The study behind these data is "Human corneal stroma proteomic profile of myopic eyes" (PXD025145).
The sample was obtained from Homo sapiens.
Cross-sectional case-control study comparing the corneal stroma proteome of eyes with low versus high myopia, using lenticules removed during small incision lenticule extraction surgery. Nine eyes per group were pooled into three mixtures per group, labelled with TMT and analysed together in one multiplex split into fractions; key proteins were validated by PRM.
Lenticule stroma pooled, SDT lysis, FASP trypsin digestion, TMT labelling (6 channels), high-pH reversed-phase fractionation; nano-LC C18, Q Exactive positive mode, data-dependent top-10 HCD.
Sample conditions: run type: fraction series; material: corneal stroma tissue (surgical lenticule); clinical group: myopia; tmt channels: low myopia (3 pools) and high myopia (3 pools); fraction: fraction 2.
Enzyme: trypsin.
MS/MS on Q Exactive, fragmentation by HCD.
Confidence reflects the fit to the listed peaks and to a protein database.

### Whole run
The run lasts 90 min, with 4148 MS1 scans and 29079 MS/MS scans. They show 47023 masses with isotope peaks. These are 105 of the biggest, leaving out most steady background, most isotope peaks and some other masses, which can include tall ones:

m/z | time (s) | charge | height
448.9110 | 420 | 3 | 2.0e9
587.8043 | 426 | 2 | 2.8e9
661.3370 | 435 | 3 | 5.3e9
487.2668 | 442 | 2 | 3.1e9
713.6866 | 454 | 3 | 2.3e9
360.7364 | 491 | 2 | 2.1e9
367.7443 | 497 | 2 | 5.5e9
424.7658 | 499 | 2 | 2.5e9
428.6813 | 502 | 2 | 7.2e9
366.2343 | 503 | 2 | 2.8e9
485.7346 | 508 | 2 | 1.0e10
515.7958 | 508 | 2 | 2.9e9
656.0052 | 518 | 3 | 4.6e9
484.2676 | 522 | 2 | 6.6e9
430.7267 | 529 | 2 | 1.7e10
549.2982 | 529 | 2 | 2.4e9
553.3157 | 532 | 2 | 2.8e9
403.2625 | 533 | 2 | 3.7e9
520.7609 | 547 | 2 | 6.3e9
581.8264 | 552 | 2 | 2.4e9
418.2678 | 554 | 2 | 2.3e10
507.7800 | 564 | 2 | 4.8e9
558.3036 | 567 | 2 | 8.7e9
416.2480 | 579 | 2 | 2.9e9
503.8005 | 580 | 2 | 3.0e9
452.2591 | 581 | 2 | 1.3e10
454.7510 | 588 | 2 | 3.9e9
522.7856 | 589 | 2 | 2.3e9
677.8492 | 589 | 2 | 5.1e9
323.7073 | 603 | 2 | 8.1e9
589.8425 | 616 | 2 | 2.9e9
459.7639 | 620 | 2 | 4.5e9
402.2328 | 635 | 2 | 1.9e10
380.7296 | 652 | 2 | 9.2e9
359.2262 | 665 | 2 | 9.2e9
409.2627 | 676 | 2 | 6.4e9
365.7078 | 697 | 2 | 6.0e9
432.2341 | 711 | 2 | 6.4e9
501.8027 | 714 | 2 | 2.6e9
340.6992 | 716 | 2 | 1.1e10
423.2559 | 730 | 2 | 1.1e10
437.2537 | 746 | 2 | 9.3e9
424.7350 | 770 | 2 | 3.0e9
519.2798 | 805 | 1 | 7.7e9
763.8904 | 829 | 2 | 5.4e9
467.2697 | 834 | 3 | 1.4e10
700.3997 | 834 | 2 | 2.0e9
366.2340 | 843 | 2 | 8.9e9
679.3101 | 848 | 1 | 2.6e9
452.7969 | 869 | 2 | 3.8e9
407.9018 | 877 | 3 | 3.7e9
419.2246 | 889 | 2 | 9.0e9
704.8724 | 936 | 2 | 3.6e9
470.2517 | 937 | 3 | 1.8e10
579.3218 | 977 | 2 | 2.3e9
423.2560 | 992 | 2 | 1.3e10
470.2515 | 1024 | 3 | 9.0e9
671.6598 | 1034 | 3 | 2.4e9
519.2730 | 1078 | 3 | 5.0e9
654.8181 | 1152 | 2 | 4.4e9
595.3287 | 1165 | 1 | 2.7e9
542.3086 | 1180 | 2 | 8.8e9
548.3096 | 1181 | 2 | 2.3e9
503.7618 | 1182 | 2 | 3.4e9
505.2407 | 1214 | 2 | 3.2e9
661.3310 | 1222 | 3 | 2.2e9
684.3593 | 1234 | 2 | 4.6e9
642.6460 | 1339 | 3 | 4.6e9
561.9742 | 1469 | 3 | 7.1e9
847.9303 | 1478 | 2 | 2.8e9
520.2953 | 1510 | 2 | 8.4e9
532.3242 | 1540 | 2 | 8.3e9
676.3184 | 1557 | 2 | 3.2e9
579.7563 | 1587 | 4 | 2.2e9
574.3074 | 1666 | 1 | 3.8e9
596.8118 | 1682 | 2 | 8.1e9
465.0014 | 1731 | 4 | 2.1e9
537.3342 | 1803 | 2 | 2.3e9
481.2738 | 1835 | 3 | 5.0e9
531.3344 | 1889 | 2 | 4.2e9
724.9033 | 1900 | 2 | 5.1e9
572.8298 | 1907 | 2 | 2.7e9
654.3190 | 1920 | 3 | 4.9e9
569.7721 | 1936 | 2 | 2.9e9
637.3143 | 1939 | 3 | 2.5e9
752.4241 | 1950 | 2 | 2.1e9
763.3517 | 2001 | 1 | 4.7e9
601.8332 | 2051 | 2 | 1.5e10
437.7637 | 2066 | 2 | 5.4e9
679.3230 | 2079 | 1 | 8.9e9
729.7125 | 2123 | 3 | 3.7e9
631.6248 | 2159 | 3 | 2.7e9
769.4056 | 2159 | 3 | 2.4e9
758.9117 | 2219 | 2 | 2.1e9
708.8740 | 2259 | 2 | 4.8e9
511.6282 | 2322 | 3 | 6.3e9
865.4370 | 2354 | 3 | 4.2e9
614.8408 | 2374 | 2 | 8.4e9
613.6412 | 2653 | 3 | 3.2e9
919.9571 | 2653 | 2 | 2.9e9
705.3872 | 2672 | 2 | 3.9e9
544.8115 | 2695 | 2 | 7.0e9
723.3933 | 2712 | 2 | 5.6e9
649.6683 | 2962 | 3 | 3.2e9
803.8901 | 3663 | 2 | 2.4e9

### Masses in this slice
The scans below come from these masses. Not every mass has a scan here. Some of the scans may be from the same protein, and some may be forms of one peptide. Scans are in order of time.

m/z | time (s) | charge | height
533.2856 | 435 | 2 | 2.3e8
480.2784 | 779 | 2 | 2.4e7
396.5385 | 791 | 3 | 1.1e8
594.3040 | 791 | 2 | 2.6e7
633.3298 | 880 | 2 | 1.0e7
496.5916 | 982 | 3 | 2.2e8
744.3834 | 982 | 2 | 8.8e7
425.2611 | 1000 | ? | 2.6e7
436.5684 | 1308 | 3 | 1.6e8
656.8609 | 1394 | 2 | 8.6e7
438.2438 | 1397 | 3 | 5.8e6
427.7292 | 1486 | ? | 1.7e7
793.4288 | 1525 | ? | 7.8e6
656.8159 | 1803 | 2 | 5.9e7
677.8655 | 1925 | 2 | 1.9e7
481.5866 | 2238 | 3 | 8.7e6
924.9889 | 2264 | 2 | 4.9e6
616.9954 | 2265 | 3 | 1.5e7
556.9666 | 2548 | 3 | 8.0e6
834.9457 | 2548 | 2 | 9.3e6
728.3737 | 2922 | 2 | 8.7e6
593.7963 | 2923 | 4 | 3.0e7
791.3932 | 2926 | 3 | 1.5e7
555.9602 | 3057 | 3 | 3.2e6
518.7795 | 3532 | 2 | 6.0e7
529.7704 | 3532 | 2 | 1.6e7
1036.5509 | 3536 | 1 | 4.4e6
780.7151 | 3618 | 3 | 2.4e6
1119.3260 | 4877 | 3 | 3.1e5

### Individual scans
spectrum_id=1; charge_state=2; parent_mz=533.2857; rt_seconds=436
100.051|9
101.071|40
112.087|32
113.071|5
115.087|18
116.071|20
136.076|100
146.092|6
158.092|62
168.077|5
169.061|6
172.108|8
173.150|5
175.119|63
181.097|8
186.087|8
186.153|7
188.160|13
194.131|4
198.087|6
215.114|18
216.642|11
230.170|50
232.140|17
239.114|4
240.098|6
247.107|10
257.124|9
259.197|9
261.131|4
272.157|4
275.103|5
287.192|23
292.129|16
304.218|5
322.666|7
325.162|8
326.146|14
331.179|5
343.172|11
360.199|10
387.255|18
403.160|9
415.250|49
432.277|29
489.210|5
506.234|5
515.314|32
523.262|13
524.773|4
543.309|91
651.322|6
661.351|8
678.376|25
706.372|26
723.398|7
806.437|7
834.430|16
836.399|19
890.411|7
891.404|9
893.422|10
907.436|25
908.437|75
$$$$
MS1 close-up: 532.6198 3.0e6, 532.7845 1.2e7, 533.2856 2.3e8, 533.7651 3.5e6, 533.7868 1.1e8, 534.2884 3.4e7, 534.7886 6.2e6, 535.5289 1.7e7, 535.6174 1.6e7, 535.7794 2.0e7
Peptide matches:
- (tmt)-GQQYQGR, secure, 99%
Matched peaks:
175.119 → y1
232.140 → y2
360.199 → y3
523.262 → y4
651.322 → y5
287.192 → b1
415.250 → b2
543.309 → b3
706.372 → b4
834.430 → b5
158.092 → y1-17
215.114 → y2-17
343.172 → y3-17
506.234 → y4-17
259.197 → a1
387.255 → a2
515.314 → a3
678.376 → a4
806.437 → a5
524.773 → p-17^2
186.087 → internal-QG
257.124 → internal-QQ
292.129 → internal-QY
101.071 → Imm-Q
112.087 → Imm-R-17
136.076 → Imm-Y
230.170 → intact tag

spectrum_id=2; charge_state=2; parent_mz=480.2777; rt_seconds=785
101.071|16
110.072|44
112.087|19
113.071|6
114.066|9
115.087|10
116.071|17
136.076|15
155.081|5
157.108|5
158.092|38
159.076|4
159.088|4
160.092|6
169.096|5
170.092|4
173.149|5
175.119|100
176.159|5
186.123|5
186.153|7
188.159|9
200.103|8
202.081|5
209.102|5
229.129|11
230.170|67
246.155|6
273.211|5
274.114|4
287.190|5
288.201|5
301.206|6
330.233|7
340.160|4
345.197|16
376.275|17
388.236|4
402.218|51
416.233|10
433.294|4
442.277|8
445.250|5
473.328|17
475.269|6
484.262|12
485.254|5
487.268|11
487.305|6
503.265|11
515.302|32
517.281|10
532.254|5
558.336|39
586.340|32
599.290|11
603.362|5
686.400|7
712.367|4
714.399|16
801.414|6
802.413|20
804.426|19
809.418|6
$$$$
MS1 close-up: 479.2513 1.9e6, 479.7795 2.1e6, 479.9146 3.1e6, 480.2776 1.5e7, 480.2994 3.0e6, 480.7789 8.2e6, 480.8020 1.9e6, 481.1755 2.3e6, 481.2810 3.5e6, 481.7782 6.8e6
Peptide matches:
- (tmt)-GDIAQAR, secure, 99%
Matched peaks:
175.119 → y1
246.155 → y2
445.250 → y4
558.336 → y5
287.190 → b1
402.218 → b2
515.302 → b3
586.340 → b4
714.399 → b5
157.108 → y1-18
158.092 → y1-17
229.129 → y2-17
487.305 → a3
686.400 → a5
101.071 → Imm-Q
112.087 → Imm-R-17
230.170 → intact tag

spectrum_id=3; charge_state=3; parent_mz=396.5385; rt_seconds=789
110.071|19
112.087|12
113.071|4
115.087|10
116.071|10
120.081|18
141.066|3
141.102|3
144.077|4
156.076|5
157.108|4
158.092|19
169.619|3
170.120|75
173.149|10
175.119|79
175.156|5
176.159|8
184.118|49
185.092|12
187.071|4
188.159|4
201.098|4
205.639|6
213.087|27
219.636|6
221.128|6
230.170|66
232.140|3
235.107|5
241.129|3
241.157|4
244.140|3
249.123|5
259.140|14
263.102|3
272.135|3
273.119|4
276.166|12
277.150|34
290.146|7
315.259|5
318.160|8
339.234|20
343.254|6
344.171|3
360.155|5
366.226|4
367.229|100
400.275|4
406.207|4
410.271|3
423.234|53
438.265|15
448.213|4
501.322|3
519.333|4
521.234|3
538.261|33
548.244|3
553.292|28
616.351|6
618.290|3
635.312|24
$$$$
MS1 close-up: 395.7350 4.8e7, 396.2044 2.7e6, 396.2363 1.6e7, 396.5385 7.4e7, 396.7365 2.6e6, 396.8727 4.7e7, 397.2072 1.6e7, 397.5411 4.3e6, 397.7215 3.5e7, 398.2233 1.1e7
Peptide matches:
- (tmt)-HADPDFTR, secure, 99%
Matched peaks:
175.119 → y1
276.166 → y2
423.234 → y3
538.261 → y4
635.312 → y5
318.160 → y5^2
367.229 → b1
184.118 → b1^2
438.265 → b2
219.636 → b2^2
553.292 → b3
277.150 → b3^2
157.108 → y1-18
158.092 → y1-17
259.140 → y2-17
406.207 → y3-17
521.234 → y4-17
618.290 → y5-17
339.234 → a1
410.271 → a2
185.092 → internal-DP-28
187.071 → internal-AD
213.087 → internal-DP
221.128 → internal-FT-28
235.107 → internal-DF-28
249.123 → internal-FT
263.102 → internal-DF
360.155 → internal-PDF
110.071 → Imm-H
112.087 → Imm-R-17
120.081 → Imm-F
230.170 → intact tag

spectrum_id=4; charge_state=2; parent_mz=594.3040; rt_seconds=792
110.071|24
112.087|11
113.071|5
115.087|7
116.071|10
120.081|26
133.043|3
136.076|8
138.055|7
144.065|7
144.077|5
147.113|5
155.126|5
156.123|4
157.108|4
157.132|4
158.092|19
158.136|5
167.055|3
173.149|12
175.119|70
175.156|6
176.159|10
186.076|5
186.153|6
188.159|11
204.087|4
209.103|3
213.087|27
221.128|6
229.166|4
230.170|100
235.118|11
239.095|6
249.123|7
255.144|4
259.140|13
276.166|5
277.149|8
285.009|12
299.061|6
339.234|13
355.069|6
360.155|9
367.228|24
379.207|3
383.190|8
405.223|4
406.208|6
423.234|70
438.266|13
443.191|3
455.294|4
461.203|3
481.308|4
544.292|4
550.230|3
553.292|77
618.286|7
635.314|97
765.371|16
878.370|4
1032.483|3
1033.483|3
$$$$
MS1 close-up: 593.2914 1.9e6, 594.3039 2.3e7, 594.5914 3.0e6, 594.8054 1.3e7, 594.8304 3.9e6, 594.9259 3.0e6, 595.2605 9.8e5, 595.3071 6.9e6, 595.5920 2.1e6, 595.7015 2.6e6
Same neutral mass as scan 3, at another charge and at about the same time. Recurring here: that scan's b1, b2, b3, y1, y2, y3 and y5.
Peptide matches:
- (tmt)-HADPDFTR, secure, 99%
Matched peaks:
175.119 → y1
276.166 → y2
423.234 → y3
635.314 → y5
367.228 → b1
438.266 → b2
553.292 → b3
765.371 → b5
383.190 → b5^2
157.108 → y1-18
158.092 → y1-17
259.140 → y2-17
405.223 → y3-18
406.208 → y3-17
618.286 → y5-17
339.234 → a1
213.087 → internal-DP
221.128 → internal-FT-28
249.123 → internal-FT
360.155 → internal-PDF
461.203 → internal-PDFT
110.071 → Imm-H
112.087 → Imm-R-17
120.081 → Imm-F
230.170 → intact tag

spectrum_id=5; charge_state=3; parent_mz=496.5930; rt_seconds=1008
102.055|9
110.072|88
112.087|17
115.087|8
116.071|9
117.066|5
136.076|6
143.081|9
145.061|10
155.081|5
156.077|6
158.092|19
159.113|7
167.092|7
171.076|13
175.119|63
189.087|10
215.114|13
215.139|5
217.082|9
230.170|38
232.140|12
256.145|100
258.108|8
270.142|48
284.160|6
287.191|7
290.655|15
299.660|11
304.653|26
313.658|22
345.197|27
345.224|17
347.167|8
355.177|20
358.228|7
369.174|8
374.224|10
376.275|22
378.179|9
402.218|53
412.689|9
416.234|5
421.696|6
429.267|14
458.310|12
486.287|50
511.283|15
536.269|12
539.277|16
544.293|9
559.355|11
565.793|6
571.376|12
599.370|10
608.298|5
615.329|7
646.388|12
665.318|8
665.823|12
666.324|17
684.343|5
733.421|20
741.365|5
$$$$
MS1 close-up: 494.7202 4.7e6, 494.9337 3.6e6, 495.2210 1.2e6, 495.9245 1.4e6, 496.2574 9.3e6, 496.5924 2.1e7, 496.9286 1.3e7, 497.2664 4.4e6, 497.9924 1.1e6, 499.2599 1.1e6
Peptide matches:
- (tmt)-DGHSESSTLIGR, secure, 99%
Matched peaks:
175.119 → y1
232.140 → y2
345.224 → y3
458.310 → y4
559.355 → y5
646.388 → y6
733.421 → y7
345.197 → b1
402.218 → b2
539.277 → b3
270.142 → b3^2
313.658 → b4^2
378.179 → b5^2
421.696 → b6^2
158.092 → y1-17
215.114 → y2-17
608.298 → b4-18
304.653 → b4-18^2
369.174 → b5-18^2
412.689 → b6-18^2
374.224 → a2
511.283 → a3
171.076 → internal-ST-18
189.087 → internal-ST
215.139 → internal-TL
217.082 → internal-SE
102.055 → Imm-E
110.072 → Imm-H
112.087 → Imm-R-17
230.170 → intact tag

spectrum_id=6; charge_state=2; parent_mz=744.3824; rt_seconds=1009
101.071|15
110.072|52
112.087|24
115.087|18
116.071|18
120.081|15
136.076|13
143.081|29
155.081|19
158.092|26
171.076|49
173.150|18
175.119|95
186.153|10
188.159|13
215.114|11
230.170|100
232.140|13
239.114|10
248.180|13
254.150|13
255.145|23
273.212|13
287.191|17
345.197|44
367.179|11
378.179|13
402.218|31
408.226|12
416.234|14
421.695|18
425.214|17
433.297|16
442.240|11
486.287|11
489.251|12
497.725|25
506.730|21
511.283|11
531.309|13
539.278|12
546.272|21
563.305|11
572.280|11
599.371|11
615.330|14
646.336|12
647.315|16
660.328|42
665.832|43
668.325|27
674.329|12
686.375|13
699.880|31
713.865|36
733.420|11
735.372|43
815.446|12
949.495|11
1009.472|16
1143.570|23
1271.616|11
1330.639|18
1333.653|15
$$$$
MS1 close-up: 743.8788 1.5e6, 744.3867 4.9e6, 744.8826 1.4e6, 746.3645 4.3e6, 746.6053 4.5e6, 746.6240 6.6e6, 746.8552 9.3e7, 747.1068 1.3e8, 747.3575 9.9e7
Same neutral mass as scan 5, in a different charge state and at about the same time. The peaks in common include scan 5's b1, b2, b3, b6^2, y1, y2 and y7.
Peptide matches:
- (tmt)-DGHSESSTLIGR, probable, 90%
Matched peaks:
175.119 → y1
232.140 → y2
733.420 → y7
949.495 → y9
345.197 → b1
402.218 → b2
539.278 → b3
421.695 → b6^2
572.280 → b9^2
158.092 → y1-17
215.114 → y2-17
506.730 → b8-18^2
511.283 → a3
110.072 → Imm-H
112.087 → Imm-R-17
230.170 → intact tag

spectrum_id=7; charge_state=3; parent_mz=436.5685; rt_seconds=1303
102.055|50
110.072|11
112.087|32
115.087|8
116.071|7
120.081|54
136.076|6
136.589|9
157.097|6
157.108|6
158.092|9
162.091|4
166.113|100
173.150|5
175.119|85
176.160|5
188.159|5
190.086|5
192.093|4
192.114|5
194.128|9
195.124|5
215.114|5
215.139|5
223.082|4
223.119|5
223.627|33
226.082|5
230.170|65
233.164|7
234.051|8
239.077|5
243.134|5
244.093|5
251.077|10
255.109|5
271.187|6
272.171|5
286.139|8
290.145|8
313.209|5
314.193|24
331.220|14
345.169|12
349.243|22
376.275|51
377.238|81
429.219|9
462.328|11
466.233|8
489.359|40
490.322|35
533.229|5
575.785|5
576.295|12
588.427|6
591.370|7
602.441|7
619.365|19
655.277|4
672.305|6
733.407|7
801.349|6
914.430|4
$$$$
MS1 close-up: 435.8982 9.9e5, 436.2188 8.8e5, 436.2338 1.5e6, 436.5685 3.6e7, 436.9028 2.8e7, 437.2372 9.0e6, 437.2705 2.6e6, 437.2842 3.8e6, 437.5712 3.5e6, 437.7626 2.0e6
Peptide matches:
- (tmt)-FLENEDRR, secure, 99%
Matched peaks:
175.119 → y1
331.220 → y2
166.113 → y2^2
223.627 → y3^2
345.169 → y5^2
466.233 → y7^2
377.238 → b1
490.322 → b2
619.365 → b3
733.407 → b4
157.108 → y1-18
158.092 → y1-17
313.209 → y2-18
314.193 → y2-17
429.219 → y3-17
215.114 → y3-17^2
672.305 → y5-17
801.349 → y6-17
914.430 → y7-17
349.243 → a1
462.328 → a2
591.370 → a3
215.139 → internal-LE-28
226.082 → internal-EN-18
243.134 → internal-LE
244.093 → internal-EN
102.055 → Imm-E
112.087 → Imm-R-17
120.081 → Imm-F
230.170 → intact tag

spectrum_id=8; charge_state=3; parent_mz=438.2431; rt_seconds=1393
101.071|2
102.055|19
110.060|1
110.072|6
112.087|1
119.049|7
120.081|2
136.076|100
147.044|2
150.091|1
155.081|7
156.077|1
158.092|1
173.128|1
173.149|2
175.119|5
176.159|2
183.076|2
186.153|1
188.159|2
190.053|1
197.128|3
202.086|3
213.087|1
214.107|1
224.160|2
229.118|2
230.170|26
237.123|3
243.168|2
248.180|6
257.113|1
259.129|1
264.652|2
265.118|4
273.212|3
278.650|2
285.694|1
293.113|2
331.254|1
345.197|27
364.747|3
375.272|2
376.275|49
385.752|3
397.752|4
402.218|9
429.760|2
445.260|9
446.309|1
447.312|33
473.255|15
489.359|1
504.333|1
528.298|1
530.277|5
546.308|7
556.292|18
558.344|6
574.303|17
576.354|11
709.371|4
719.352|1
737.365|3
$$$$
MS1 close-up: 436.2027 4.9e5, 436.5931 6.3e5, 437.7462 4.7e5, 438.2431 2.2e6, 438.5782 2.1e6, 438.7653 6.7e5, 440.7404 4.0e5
Peptide matches:
- (tmt)-N(deam)GATYEAK(tmt), secure, 99%
Matched peaks:
376.275 → y1
447.312 → y2
224.160 → y2^2
576.354 → y3
345.197 → b1
402.218 → b2
473.255 → b3
574.303 → b4
737.365 → b5
558.344 → y3-18
556.292 → b4-18
719.352 → b5-18
445.260 → a3
546.308 → a4
709.371 → a5
237.123 → internal-TY-28
265.118 → internal-TY
293.113 → internal-YE
102.055 → Imm-E
136.076 → Imm-Y
230.170 → intact tag

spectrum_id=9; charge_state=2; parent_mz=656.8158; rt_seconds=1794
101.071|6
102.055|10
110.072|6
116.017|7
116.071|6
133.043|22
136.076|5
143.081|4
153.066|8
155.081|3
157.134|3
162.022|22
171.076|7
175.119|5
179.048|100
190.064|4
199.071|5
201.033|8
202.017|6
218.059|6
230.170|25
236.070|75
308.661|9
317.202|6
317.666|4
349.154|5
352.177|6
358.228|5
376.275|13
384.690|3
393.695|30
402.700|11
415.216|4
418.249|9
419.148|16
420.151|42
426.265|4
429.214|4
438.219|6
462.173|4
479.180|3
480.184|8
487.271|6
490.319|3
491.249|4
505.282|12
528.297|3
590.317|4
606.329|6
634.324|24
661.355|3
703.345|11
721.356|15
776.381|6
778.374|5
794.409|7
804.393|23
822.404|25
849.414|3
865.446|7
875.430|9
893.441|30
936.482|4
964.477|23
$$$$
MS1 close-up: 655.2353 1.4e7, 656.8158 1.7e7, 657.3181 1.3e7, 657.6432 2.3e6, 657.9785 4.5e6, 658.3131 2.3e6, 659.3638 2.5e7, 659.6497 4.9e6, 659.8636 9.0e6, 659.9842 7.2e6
Peptide matches:
- (tmt)-STSESTAALGC(cam), secure, 99%
Matched peaks:
179.048 → y1
236.070 → y2
349.154 → y3
317.202 → b1
418.249 → b2
505.282 → b3
634.324 → b4
721.356 → b5
822.404 → b6
893.441 → b7
964.477 → b8
218.059 → y2-18
487.271 → b3-18
703.345 → b5-18
804.393 → b6-18
875.430 → b7-18
606.329 → a4
794.409 → a6
865.446 → a7
936.482 → a8
143.081 → internal-AA
102.055 → Imm-E
133.043 → Imm-C(cam)
230.170 → intact tag

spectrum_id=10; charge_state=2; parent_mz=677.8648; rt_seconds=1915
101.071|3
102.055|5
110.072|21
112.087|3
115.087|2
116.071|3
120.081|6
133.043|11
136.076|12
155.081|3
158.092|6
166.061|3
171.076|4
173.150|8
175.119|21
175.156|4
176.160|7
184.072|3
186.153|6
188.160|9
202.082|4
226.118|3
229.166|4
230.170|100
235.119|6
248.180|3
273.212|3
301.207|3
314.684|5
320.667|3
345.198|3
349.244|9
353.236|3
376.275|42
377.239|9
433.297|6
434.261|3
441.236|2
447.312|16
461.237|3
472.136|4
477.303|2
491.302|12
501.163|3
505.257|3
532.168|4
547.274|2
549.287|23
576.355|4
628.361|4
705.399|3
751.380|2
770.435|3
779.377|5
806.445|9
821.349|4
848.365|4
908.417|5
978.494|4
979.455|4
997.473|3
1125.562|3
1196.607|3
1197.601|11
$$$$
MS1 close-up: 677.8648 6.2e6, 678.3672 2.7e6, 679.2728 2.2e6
Peptide matches:
- (tmt)-FGDTEEAK(tmt), secure, 99%
Matched peaks:
376.275 → y1
447.312 → y2
576.355 → y3
705.399 → y4
806.445 → y5
461.237 → y6^2
978.494 → y7
377.239 → b1
434.261 → b2
549.287 → b3
779.377 → b5
908.417 → b6
979.455 → b7
349.244 → a1
751.380 → a5
102.055 → Imm-E
120.081 → Imm-F
230.170 → intact tag

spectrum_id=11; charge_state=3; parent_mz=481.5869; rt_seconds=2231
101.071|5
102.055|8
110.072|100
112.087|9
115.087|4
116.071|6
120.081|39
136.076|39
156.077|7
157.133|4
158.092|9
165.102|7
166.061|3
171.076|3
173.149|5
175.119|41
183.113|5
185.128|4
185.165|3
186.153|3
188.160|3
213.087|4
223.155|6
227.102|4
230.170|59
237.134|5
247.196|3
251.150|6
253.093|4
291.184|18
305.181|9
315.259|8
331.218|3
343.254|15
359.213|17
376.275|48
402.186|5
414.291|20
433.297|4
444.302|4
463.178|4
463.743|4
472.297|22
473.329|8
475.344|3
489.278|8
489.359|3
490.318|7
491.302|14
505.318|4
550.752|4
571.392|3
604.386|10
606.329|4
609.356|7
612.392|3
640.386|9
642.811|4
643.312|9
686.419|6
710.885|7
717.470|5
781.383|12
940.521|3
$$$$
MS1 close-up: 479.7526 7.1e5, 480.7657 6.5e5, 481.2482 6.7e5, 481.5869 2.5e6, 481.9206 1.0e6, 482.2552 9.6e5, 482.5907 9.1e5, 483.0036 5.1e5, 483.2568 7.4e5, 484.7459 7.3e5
Peptide matches:
- (tmt)-LAPEYEAAATR + a sodium ion in place of a proton (+21.982 Da) (site open), probable, 90%
Matched peaks:
175.119 → y1
489.278 → y5
402.186 → y7^2
550.752 → y10^2
343.254 → b1
414.291 → b2
640.386 → b4
158.092 → y1-17
165.102 → y3-18^2
315.259 → a1
612.392 → a4
102.055 → Imm-E
112.087 → Imm-R-17
136.076 → Imm-Y
230.170 → intact tag

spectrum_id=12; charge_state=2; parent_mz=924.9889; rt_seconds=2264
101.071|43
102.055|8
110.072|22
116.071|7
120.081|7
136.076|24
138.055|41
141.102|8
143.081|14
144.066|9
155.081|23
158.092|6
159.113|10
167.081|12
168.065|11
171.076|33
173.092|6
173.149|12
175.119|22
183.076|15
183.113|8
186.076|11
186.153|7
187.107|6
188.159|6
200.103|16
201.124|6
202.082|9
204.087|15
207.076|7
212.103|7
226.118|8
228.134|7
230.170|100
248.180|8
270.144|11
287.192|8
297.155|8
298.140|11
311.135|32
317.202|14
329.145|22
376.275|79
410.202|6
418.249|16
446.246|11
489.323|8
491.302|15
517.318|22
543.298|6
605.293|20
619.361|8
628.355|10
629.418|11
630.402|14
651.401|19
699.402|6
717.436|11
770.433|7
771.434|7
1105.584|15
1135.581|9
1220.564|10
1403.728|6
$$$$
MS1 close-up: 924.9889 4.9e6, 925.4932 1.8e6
Peptide matches:
- (tmt)-SEPIPESNDGPVK(tmt) + a sodium ion in place of a proton (+21.982 Da) (site open), uncertain, 40%
Matched peaks:
376.275 → y1
629.418 → y4
1403.728 → y11
317.202 → b1
446.246 → b2
543.298 → b3
1220.564 → b9
418.249 → a2
102.055 → Imm-E
230.170 → intact tag

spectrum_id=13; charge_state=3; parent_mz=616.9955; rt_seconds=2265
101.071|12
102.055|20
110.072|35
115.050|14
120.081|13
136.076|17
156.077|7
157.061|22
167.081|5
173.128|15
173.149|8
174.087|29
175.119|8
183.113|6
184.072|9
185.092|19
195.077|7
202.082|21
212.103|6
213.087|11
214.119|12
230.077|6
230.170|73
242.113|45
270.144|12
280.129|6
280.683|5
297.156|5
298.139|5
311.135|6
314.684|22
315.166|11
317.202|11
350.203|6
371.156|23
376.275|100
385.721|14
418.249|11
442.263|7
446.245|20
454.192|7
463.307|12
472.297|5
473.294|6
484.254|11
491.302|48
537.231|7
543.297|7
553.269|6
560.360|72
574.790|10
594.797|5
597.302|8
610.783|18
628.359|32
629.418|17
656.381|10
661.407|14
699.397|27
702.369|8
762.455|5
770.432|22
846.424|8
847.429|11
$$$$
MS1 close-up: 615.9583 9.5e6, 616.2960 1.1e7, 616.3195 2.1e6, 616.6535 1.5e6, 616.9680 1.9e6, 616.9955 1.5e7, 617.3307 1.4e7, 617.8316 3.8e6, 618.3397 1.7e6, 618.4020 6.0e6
Peptide matches:
- (tmt)-SEPIPESNDGPVK(tmt), carrying a sodium ion in place of a proton (+21.982 Da) at an undetermined site, probable, 90%
Matched peaks:
376.275 → y1
629.418 → y4
484.254 → y7^2
597.302 → y9^2
702.369 → y11^2
317.202 → b1
446.245 → b2
543.297 → b3
656.381 → b4
418.249 → a2
102.055 → Imm-E
230.170 → intact tag

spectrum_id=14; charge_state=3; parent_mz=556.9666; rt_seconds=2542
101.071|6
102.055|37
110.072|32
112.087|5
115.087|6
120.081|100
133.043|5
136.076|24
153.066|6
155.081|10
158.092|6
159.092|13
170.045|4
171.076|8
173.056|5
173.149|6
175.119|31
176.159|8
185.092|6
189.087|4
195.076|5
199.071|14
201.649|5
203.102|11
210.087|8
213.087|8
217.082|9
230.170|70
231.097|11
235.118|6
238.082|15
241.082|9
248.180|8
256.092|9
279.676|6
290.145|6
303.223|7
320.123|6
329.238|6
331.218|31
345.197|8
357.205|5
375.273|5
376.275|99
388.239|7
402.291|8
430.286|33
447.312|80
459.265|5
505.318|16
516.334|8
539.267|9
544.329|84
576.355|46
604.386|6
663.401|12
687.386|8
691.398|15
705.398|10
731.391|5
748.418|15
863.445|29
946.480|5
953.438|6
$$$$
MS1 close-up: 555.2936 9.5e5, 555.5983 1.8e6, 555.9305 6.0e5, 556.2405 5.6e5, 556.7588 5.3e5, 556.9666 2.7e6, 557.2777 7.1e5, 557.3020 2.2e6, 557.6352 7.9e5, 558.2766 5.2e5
Compared with scan 10, the neutral mass is about 314.16 Da heavier. Shared peaks include that scan's y1, y2, y3 and y4. Shifted by that mass: scan 10's b1 to 691.398 (b4 here), b2 to 748.418 (b5 here), b3 to 863.445 (b6 here).
Peptide matches:
- (tmt)-TVNFGDTEEAK(tmt), secure, 99%
Matched peaks:
376.275 → y1
447.312 → y2
576.355 → y3
705.398 → y4
331.218 → b1
430.286 → b2
544.329 → b3
691.398 → b4
748.418 → b5
863.445 → b6
279.676 → y3-18^2
687.386 → y4-18
731.391 → b5-17
946.480 → b7-18
303.223 → a1
402.291 → a2
516.334 → a3
663.401 → a4
173.056 → internal-GD
189.087 → internal-DT-28
199.071 → internal-DT-18
203.102 → internal-TE-28
213.087 → internal-TE-18
217.082 → internal-DT
231.097 → internal-TE
320.123 → internal-FGD
102.055 → Imm-E
120.081 → Imm-F
230.170 → intact tag

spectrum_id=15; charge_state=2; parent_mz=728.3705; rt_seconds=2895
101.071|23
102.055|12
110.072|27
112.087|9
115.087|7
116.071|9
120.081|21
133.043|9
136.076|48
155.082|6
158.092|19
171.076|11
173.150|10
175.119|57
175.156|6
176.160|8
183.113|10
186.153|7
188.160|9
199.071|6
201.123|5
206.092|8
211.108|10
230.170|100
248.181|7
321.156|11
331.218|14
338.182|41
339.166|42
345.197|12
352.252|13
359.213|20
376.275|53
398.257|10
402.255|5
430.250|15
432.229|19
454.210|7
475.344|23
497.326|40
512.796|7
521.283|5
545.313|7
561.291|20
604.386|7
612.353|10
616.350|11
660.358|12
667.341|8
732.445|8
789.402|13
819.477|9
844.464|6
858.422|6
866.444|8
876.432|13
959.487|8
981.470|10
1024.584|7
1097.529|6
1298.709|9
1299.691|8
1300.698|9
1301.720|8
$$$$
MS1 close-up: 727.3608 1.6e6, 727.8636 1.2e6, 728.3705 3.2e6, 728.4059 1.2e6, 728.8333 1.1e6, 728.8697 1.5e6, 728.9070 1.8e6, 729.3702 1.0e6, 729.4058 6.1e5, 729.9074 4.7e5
Peptide matches:
- (tmt)-EAMVESIEYR, secure, 99%
Matched peaks:
175.119 → y1
338.182 → y2
667.341 → y5
1097.529 → y9
359.213 → b1
430.250 → b2
561.291 → b3
660.358 → b4
789.402 → b5
876.432 → b6
158.092 → y1-17
321.156 → y2-17
858.422 → b6-18
331.218 → a1
402.255 → a2
102.055 → Imm-E
112.087 → Imm-R-17
136.076 → Imm-Y
230.170 → intact tag

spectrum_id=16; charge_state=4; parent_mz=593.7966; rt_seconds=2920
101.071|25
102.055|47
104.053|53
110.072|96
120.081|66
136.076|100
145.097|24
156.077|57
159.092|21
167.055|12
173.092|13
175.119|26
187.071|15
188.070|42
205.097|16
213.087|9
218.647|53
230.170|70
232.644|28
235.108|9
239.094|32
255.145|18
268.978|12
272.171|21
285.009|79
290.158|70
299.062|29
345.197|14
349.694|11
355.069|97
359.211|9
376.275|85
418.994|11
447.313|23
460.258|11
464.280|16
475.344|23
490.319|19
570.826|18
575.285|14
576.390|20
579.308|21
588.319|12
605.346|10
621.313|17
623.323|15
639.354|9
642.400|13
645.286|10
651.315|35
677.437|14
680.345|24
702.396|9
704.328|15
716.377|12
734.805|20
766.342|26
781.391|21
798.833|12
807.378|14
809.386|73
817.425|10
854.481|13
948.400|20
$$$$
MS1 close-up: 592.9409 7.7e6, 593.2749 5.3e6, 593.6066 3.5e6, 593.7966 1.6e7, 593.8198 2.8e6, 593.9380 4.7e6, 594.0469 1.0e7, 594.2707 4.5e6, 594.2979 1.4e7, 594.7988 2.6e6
Peptide matches:
- (tmt)-DTEEEDFHVDQVTTVK(tmt) with a sodium ion in place of a proton (+21.982 Da) (unlocalised), probable, 90%
Matched peaks:
376.275 → y1
475.344 → y2
576.390 → y3
677.437 → y4
570.826 → y8^2
639.354 → y9^2
345.197 → b1
575.285 → b3
704.328 → b4
948.400 → b6
734.805 → b10^2
798.833 → b11^2
101.071 → Imm-Q
102.055 → Imm-E
110.072 → Imm-H
120.081 → Imm-F
230.170 → intact tag

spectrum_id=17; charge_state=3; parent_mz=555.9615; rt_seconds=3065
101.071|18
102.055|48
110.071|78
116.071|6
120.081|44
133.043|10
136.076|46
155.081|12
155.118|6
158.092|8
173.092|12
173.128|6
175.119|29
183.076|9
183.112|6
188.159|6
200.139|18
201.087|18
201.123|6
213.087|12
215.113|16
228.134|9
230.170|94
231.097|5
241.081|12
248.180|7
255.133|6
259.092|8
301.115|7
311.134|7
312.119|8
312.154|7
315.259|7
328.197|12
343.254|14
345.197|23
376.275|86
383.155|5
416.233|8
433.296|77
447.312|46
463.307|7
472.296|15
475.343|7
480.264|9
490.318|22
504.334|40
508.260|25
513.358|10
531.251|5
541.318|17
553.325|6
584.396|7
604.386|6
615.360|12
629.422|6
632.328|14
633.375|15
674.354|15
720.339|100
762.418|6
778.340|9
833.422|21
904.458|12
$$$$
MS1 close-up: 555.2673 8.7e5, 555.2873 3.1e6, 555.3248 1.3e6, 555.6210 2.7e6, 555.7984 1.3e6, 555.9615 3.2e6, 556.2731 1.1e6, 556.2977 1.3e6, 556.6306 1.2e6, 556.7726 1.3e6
Peptide matches:
- (tmt)-DYPDLAEEAGK(tmt), secure, 99%
Matched peaks:
376.275 → y1
433.296 → y2
504.334 → y3
633.375 → y4
762.418 → y5
345.197 → b1
508.260 → b2
720.339 → b4
833.422 → b5
904.458 → b6
615.360 → y4-18
480.264 → a2
102.055 → Imm-E
136.076 → Imm-Y
230.170 → intact tag

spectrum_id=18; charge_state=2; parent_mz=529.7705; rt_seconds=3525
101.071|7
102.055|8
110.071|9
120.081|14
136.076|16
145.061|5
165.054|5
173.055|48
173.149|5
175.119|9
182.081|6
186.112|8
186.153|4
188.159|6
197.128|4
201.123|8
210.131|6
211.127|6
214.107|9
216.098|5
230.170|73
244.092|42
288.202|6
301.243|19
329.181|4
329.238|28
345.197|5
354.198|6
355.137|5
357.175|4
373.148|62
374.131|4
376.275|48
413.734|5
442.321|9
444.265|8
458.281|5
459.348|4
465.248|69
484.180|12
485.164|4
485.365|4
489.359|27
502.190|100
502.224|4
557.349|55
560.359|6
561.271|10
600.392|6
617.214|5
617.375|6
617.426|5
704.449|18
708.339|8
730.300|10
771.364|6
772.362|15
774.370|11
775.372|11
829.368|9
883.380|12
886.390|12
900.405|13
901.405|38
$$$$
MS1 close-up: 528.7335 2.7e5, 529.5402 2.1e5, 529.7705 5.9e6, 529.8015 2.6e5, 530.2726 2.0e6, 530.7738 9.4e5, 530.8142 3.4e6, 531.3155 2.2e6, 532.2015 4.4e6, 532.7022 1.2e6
Peptide matches:
- (tmt)-VIDQFGE plus a sodium ion in place of a proton (+21.982 Da), site not determined, probable, 90%
Matched peaks:
374.131 → y3
502.190 → y4
617.214 → y5
730.300 → y6
329.238 → b1
442.321 → b2
557.349 → b3
484.180 → y4-18
485.164 → y4-17
301.243 → a1
357.175 → internal-IDQ
101.071 → Imm-Q
120.081 → Imm-F
230.170 → intact tag

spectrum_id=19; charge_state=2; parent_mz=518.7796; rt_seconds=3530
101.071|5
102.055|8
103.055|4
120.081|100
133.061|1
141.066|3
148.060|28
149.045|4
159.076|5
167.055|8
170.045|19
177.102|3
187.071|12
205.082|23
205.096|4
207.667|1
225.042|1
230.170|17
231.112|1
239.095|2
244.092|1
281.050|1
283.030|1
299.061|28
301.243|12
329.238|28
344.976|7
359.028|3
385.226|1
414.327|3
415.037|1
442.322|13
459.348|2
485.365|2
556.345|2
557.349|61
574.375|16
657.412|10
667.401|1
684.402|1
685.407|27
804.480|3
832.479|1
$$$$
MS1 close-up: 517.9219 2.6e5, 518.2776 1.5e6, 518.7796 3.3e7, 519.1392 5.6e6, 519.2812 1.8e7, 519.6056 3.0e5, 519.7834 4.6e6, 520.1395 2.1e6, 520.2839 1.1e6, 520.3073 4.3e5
Compared with scan 18, the neutral mass is about 21.98 Da lighter. Recurring here: scan 18's b1, b2 and b3.
Peptide matches:
- (tmt)-VIDQFGE, secure, 98%
Matched peaks:
148.060 → y1
205.082 → y2
329.238 → b1
442.322 → b2
557.349 → b3
685.407 → b4
832.479 → b5
187.071 → y2-18
667.401 → b4-18
301.243 → a1
414.327 → a2
657.412 → a4
804.480 → a5
177.102 → internal-FG-28
205.096 → internal-FG
244.092 → internal-DQ
101.071 → Imm-Q
102.055 → Imm-E
120.081 → Imm-F
230.170 → intact tag

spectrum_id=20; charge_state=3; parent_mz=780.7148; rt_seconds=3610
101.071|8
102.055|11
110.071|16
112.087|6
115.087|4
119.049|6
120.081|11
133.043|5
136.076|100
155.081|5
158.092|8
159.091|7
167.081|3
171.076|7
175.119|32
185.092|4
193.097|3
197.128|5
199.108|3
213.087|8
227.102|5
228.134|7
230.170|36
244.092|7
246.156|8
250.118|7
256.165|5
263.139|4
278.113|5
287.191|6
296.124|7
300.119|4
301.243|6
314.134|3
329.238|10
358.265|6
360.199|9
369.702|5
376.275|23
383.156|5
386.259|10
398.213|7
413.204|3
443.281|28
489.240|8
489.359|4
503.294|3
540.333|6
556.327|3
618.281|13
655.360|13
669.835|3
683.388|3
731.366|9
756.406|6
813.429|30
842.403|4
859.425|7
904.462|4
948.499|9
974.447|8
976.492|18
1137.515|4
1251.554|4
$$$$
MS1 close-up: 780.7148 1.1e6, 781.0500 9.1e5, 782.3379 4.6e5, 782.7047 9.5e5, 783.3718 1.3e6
Peptide matches:
- (tmt)-VNPDTGYINYDQLEENAR, secure, 99%
Matched peaks:
175.119 → y1
246.156 → y2
360.199 → y3
489.240 → y4
618.281 → y5
731.366 → y6
859.425 → y7
974.447 → y8
1137.515 → y9
1251.554 → y10
329.238 → b1
443.281 → b2
540.333 → b3
655.360 → b4
756.406 → b5
813.429 → b6
976.492 → b7
158.092 → y1-17
842.403 → y7-17
301.243 → a1
948.499 → a7
185.092 → internal-PD-28
213.087 → internal-PD
228.134 → internal-IN
244.092 → internal-DQ
250.118 → internal-NY-28
278.113 → internal-NY
296.124 → internal-PDT-18
314.134 → internal-PDT
101.071 → Imm-Q
102.055 → Imm-E
112.087 → Imm-R-17
136.076 → Imm-Y
230.170 → intact tag

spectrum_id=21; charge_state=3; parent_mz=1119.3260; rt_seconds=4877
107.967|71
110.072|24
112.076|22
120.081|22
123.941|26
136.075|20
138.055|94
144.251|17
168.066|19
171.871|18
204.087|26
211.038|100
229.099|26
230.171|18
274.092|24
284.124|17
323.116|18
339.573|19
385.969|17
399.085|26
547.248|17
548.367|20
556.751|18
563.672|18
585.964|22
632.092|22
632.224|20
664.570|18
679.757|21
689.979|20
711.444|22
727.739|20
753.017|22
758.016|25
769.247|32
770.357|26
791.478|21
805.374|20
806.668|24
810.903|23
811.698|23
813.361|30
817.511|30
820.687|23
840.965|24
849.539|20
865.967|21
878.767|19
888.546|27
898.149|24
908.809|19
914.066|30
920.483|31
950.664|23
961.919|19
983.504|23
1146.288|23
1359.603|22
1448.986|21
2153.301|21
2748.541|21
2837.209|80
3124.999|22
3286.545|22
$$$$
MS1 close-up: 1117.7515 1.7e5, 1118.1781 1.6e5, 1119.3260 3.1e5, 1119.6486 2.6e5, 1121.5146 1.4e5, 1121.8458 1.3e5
Peptide matches: no peptide assigned

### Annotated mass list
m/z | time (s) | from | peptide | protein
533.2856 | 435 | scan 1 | (tmt)-GQQYQGR | F2
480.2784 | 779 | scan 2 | (tmt)-GDIAQAR | BMP1 (or a close relative)
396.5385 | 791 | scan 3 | (tmt)-HADPDFTR | ITIH2
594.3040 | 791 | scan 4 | (tmt)-HADPDFTR | ITIH2
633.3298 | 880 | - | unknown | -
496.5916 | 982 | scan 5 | (tmt)-DGHSESSTLIGR | BMP1
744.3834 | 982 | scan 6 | (tmt)-DGHSESSTLIGR | BMP1
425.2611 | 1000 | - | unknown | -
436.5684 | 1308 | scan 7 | (tmt)-FLENEDRR | SERPINA1
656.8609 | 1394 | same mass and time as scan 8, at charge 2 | (tmt)-N(deam)GATYEAK(tmt) | HTRA1
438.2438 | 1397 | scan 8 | (tmt)-N(deam)GATYEAK(tmt) | HTRA1
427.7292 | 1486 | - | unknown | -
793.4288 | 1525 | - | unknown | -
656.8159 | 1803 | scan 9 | (tmt)-STSESTAALGC(cam) | IGHG2 (or a close relative)
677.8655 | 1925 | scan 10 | (tmt)-FGDTEEAK(tmt) | SERPINA1
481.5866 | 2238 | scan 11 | (tmt)-LAPEYEAAATR and a sodium ion in place of a proton (+21.982 Da), position not fixed by the fragments | PDIA3
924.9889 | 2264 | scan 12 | (tmt)-SEPIPESNDGPVK(tmt) with a sodium ion in place of a proton (+21.982 Da); the site is not settled (only a guess) | PDIA3, if the peptide is right
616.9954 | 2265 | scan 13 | (tmt)-SEPIPESNDGPVK(tmt) with a sodium ion in place of a proton (+21.982 Da); the site is not settled | PDIA3
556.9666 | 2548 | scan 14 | (tmt)-TVNFGDTEEAK(tmt) | SERPINA1
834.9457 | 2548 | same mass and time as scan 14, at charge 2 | (tmt)-TVNFGDTEEAK(tmt) | SERPINA1
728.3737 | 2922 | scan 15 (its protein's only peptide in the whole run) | (tmt)-EAMVESIEYR | PLA2G4A (rests on one peptide)
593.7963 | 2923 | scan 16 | (tmt)-DTEEEDFHVDQVTTVK(tmt) plus a sodium ion in place of a proton (+21.982 Da), site not determined | SERPINA1
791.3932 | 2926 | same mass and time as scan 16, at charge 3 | (tmt)-DTEEEDFHVDQVTTVK(tmt) + a sodium ion in place of a proton (+21.982 Da) (site open) | SERPINA1
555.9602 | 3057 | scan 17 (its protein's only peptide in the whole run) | (tmt)-DYPDLAEEAGK(tmt) | SCP2 (rests on one peptide)
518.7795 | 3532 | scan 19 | (tmt)-VIDQFGE | F2 (or a close relative)
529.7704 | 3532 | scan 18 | (tmt)-VIDQFGE with a sodium ion in place of a proton (+21.982 Da) (unlocalised) | F2 (or a close relative)
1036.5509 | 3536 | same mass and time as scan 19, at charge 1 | (tmt)-VIDQFGE | F2 (or a close relative)
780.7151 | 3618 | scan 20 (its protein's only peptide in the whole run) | (tmt)-VNPDTGYINYDQLEENAR | SHMT1 (rests on one peptide)
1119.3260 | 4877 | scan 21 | unknown | -

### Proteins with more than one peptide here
- Scans 1, 18 and 19: 2 peptides of Prothrombin (F2, P00734). These scans cover residues 218-224 and 616-622 of its 622 residues. 1 of the peptides could also come from a close relative.
- Scans 2, 5 and 6: 2 peptides of Bone morphogenetic protein 1 (BMP1, P13497). These scans cover residues 308-314 and 497-508 of its 986 residues. 1 of the peptides could also come from a close relative.
- Scans 7, 10, 14 and 16: 4 peptides of Alpha-1-antitrypsin (SERPINA1, P01009). These scans cover residues 168-178, 226-241 and 299-306 of its 418 residues.
- Scans 11 and 13: 2 peptides of Protein disulfide-isomerase A3 (PDIA3, P30101). These scans cover residues 63-73 and 367-379 of its 505 residues. Scan 12 may belong here too.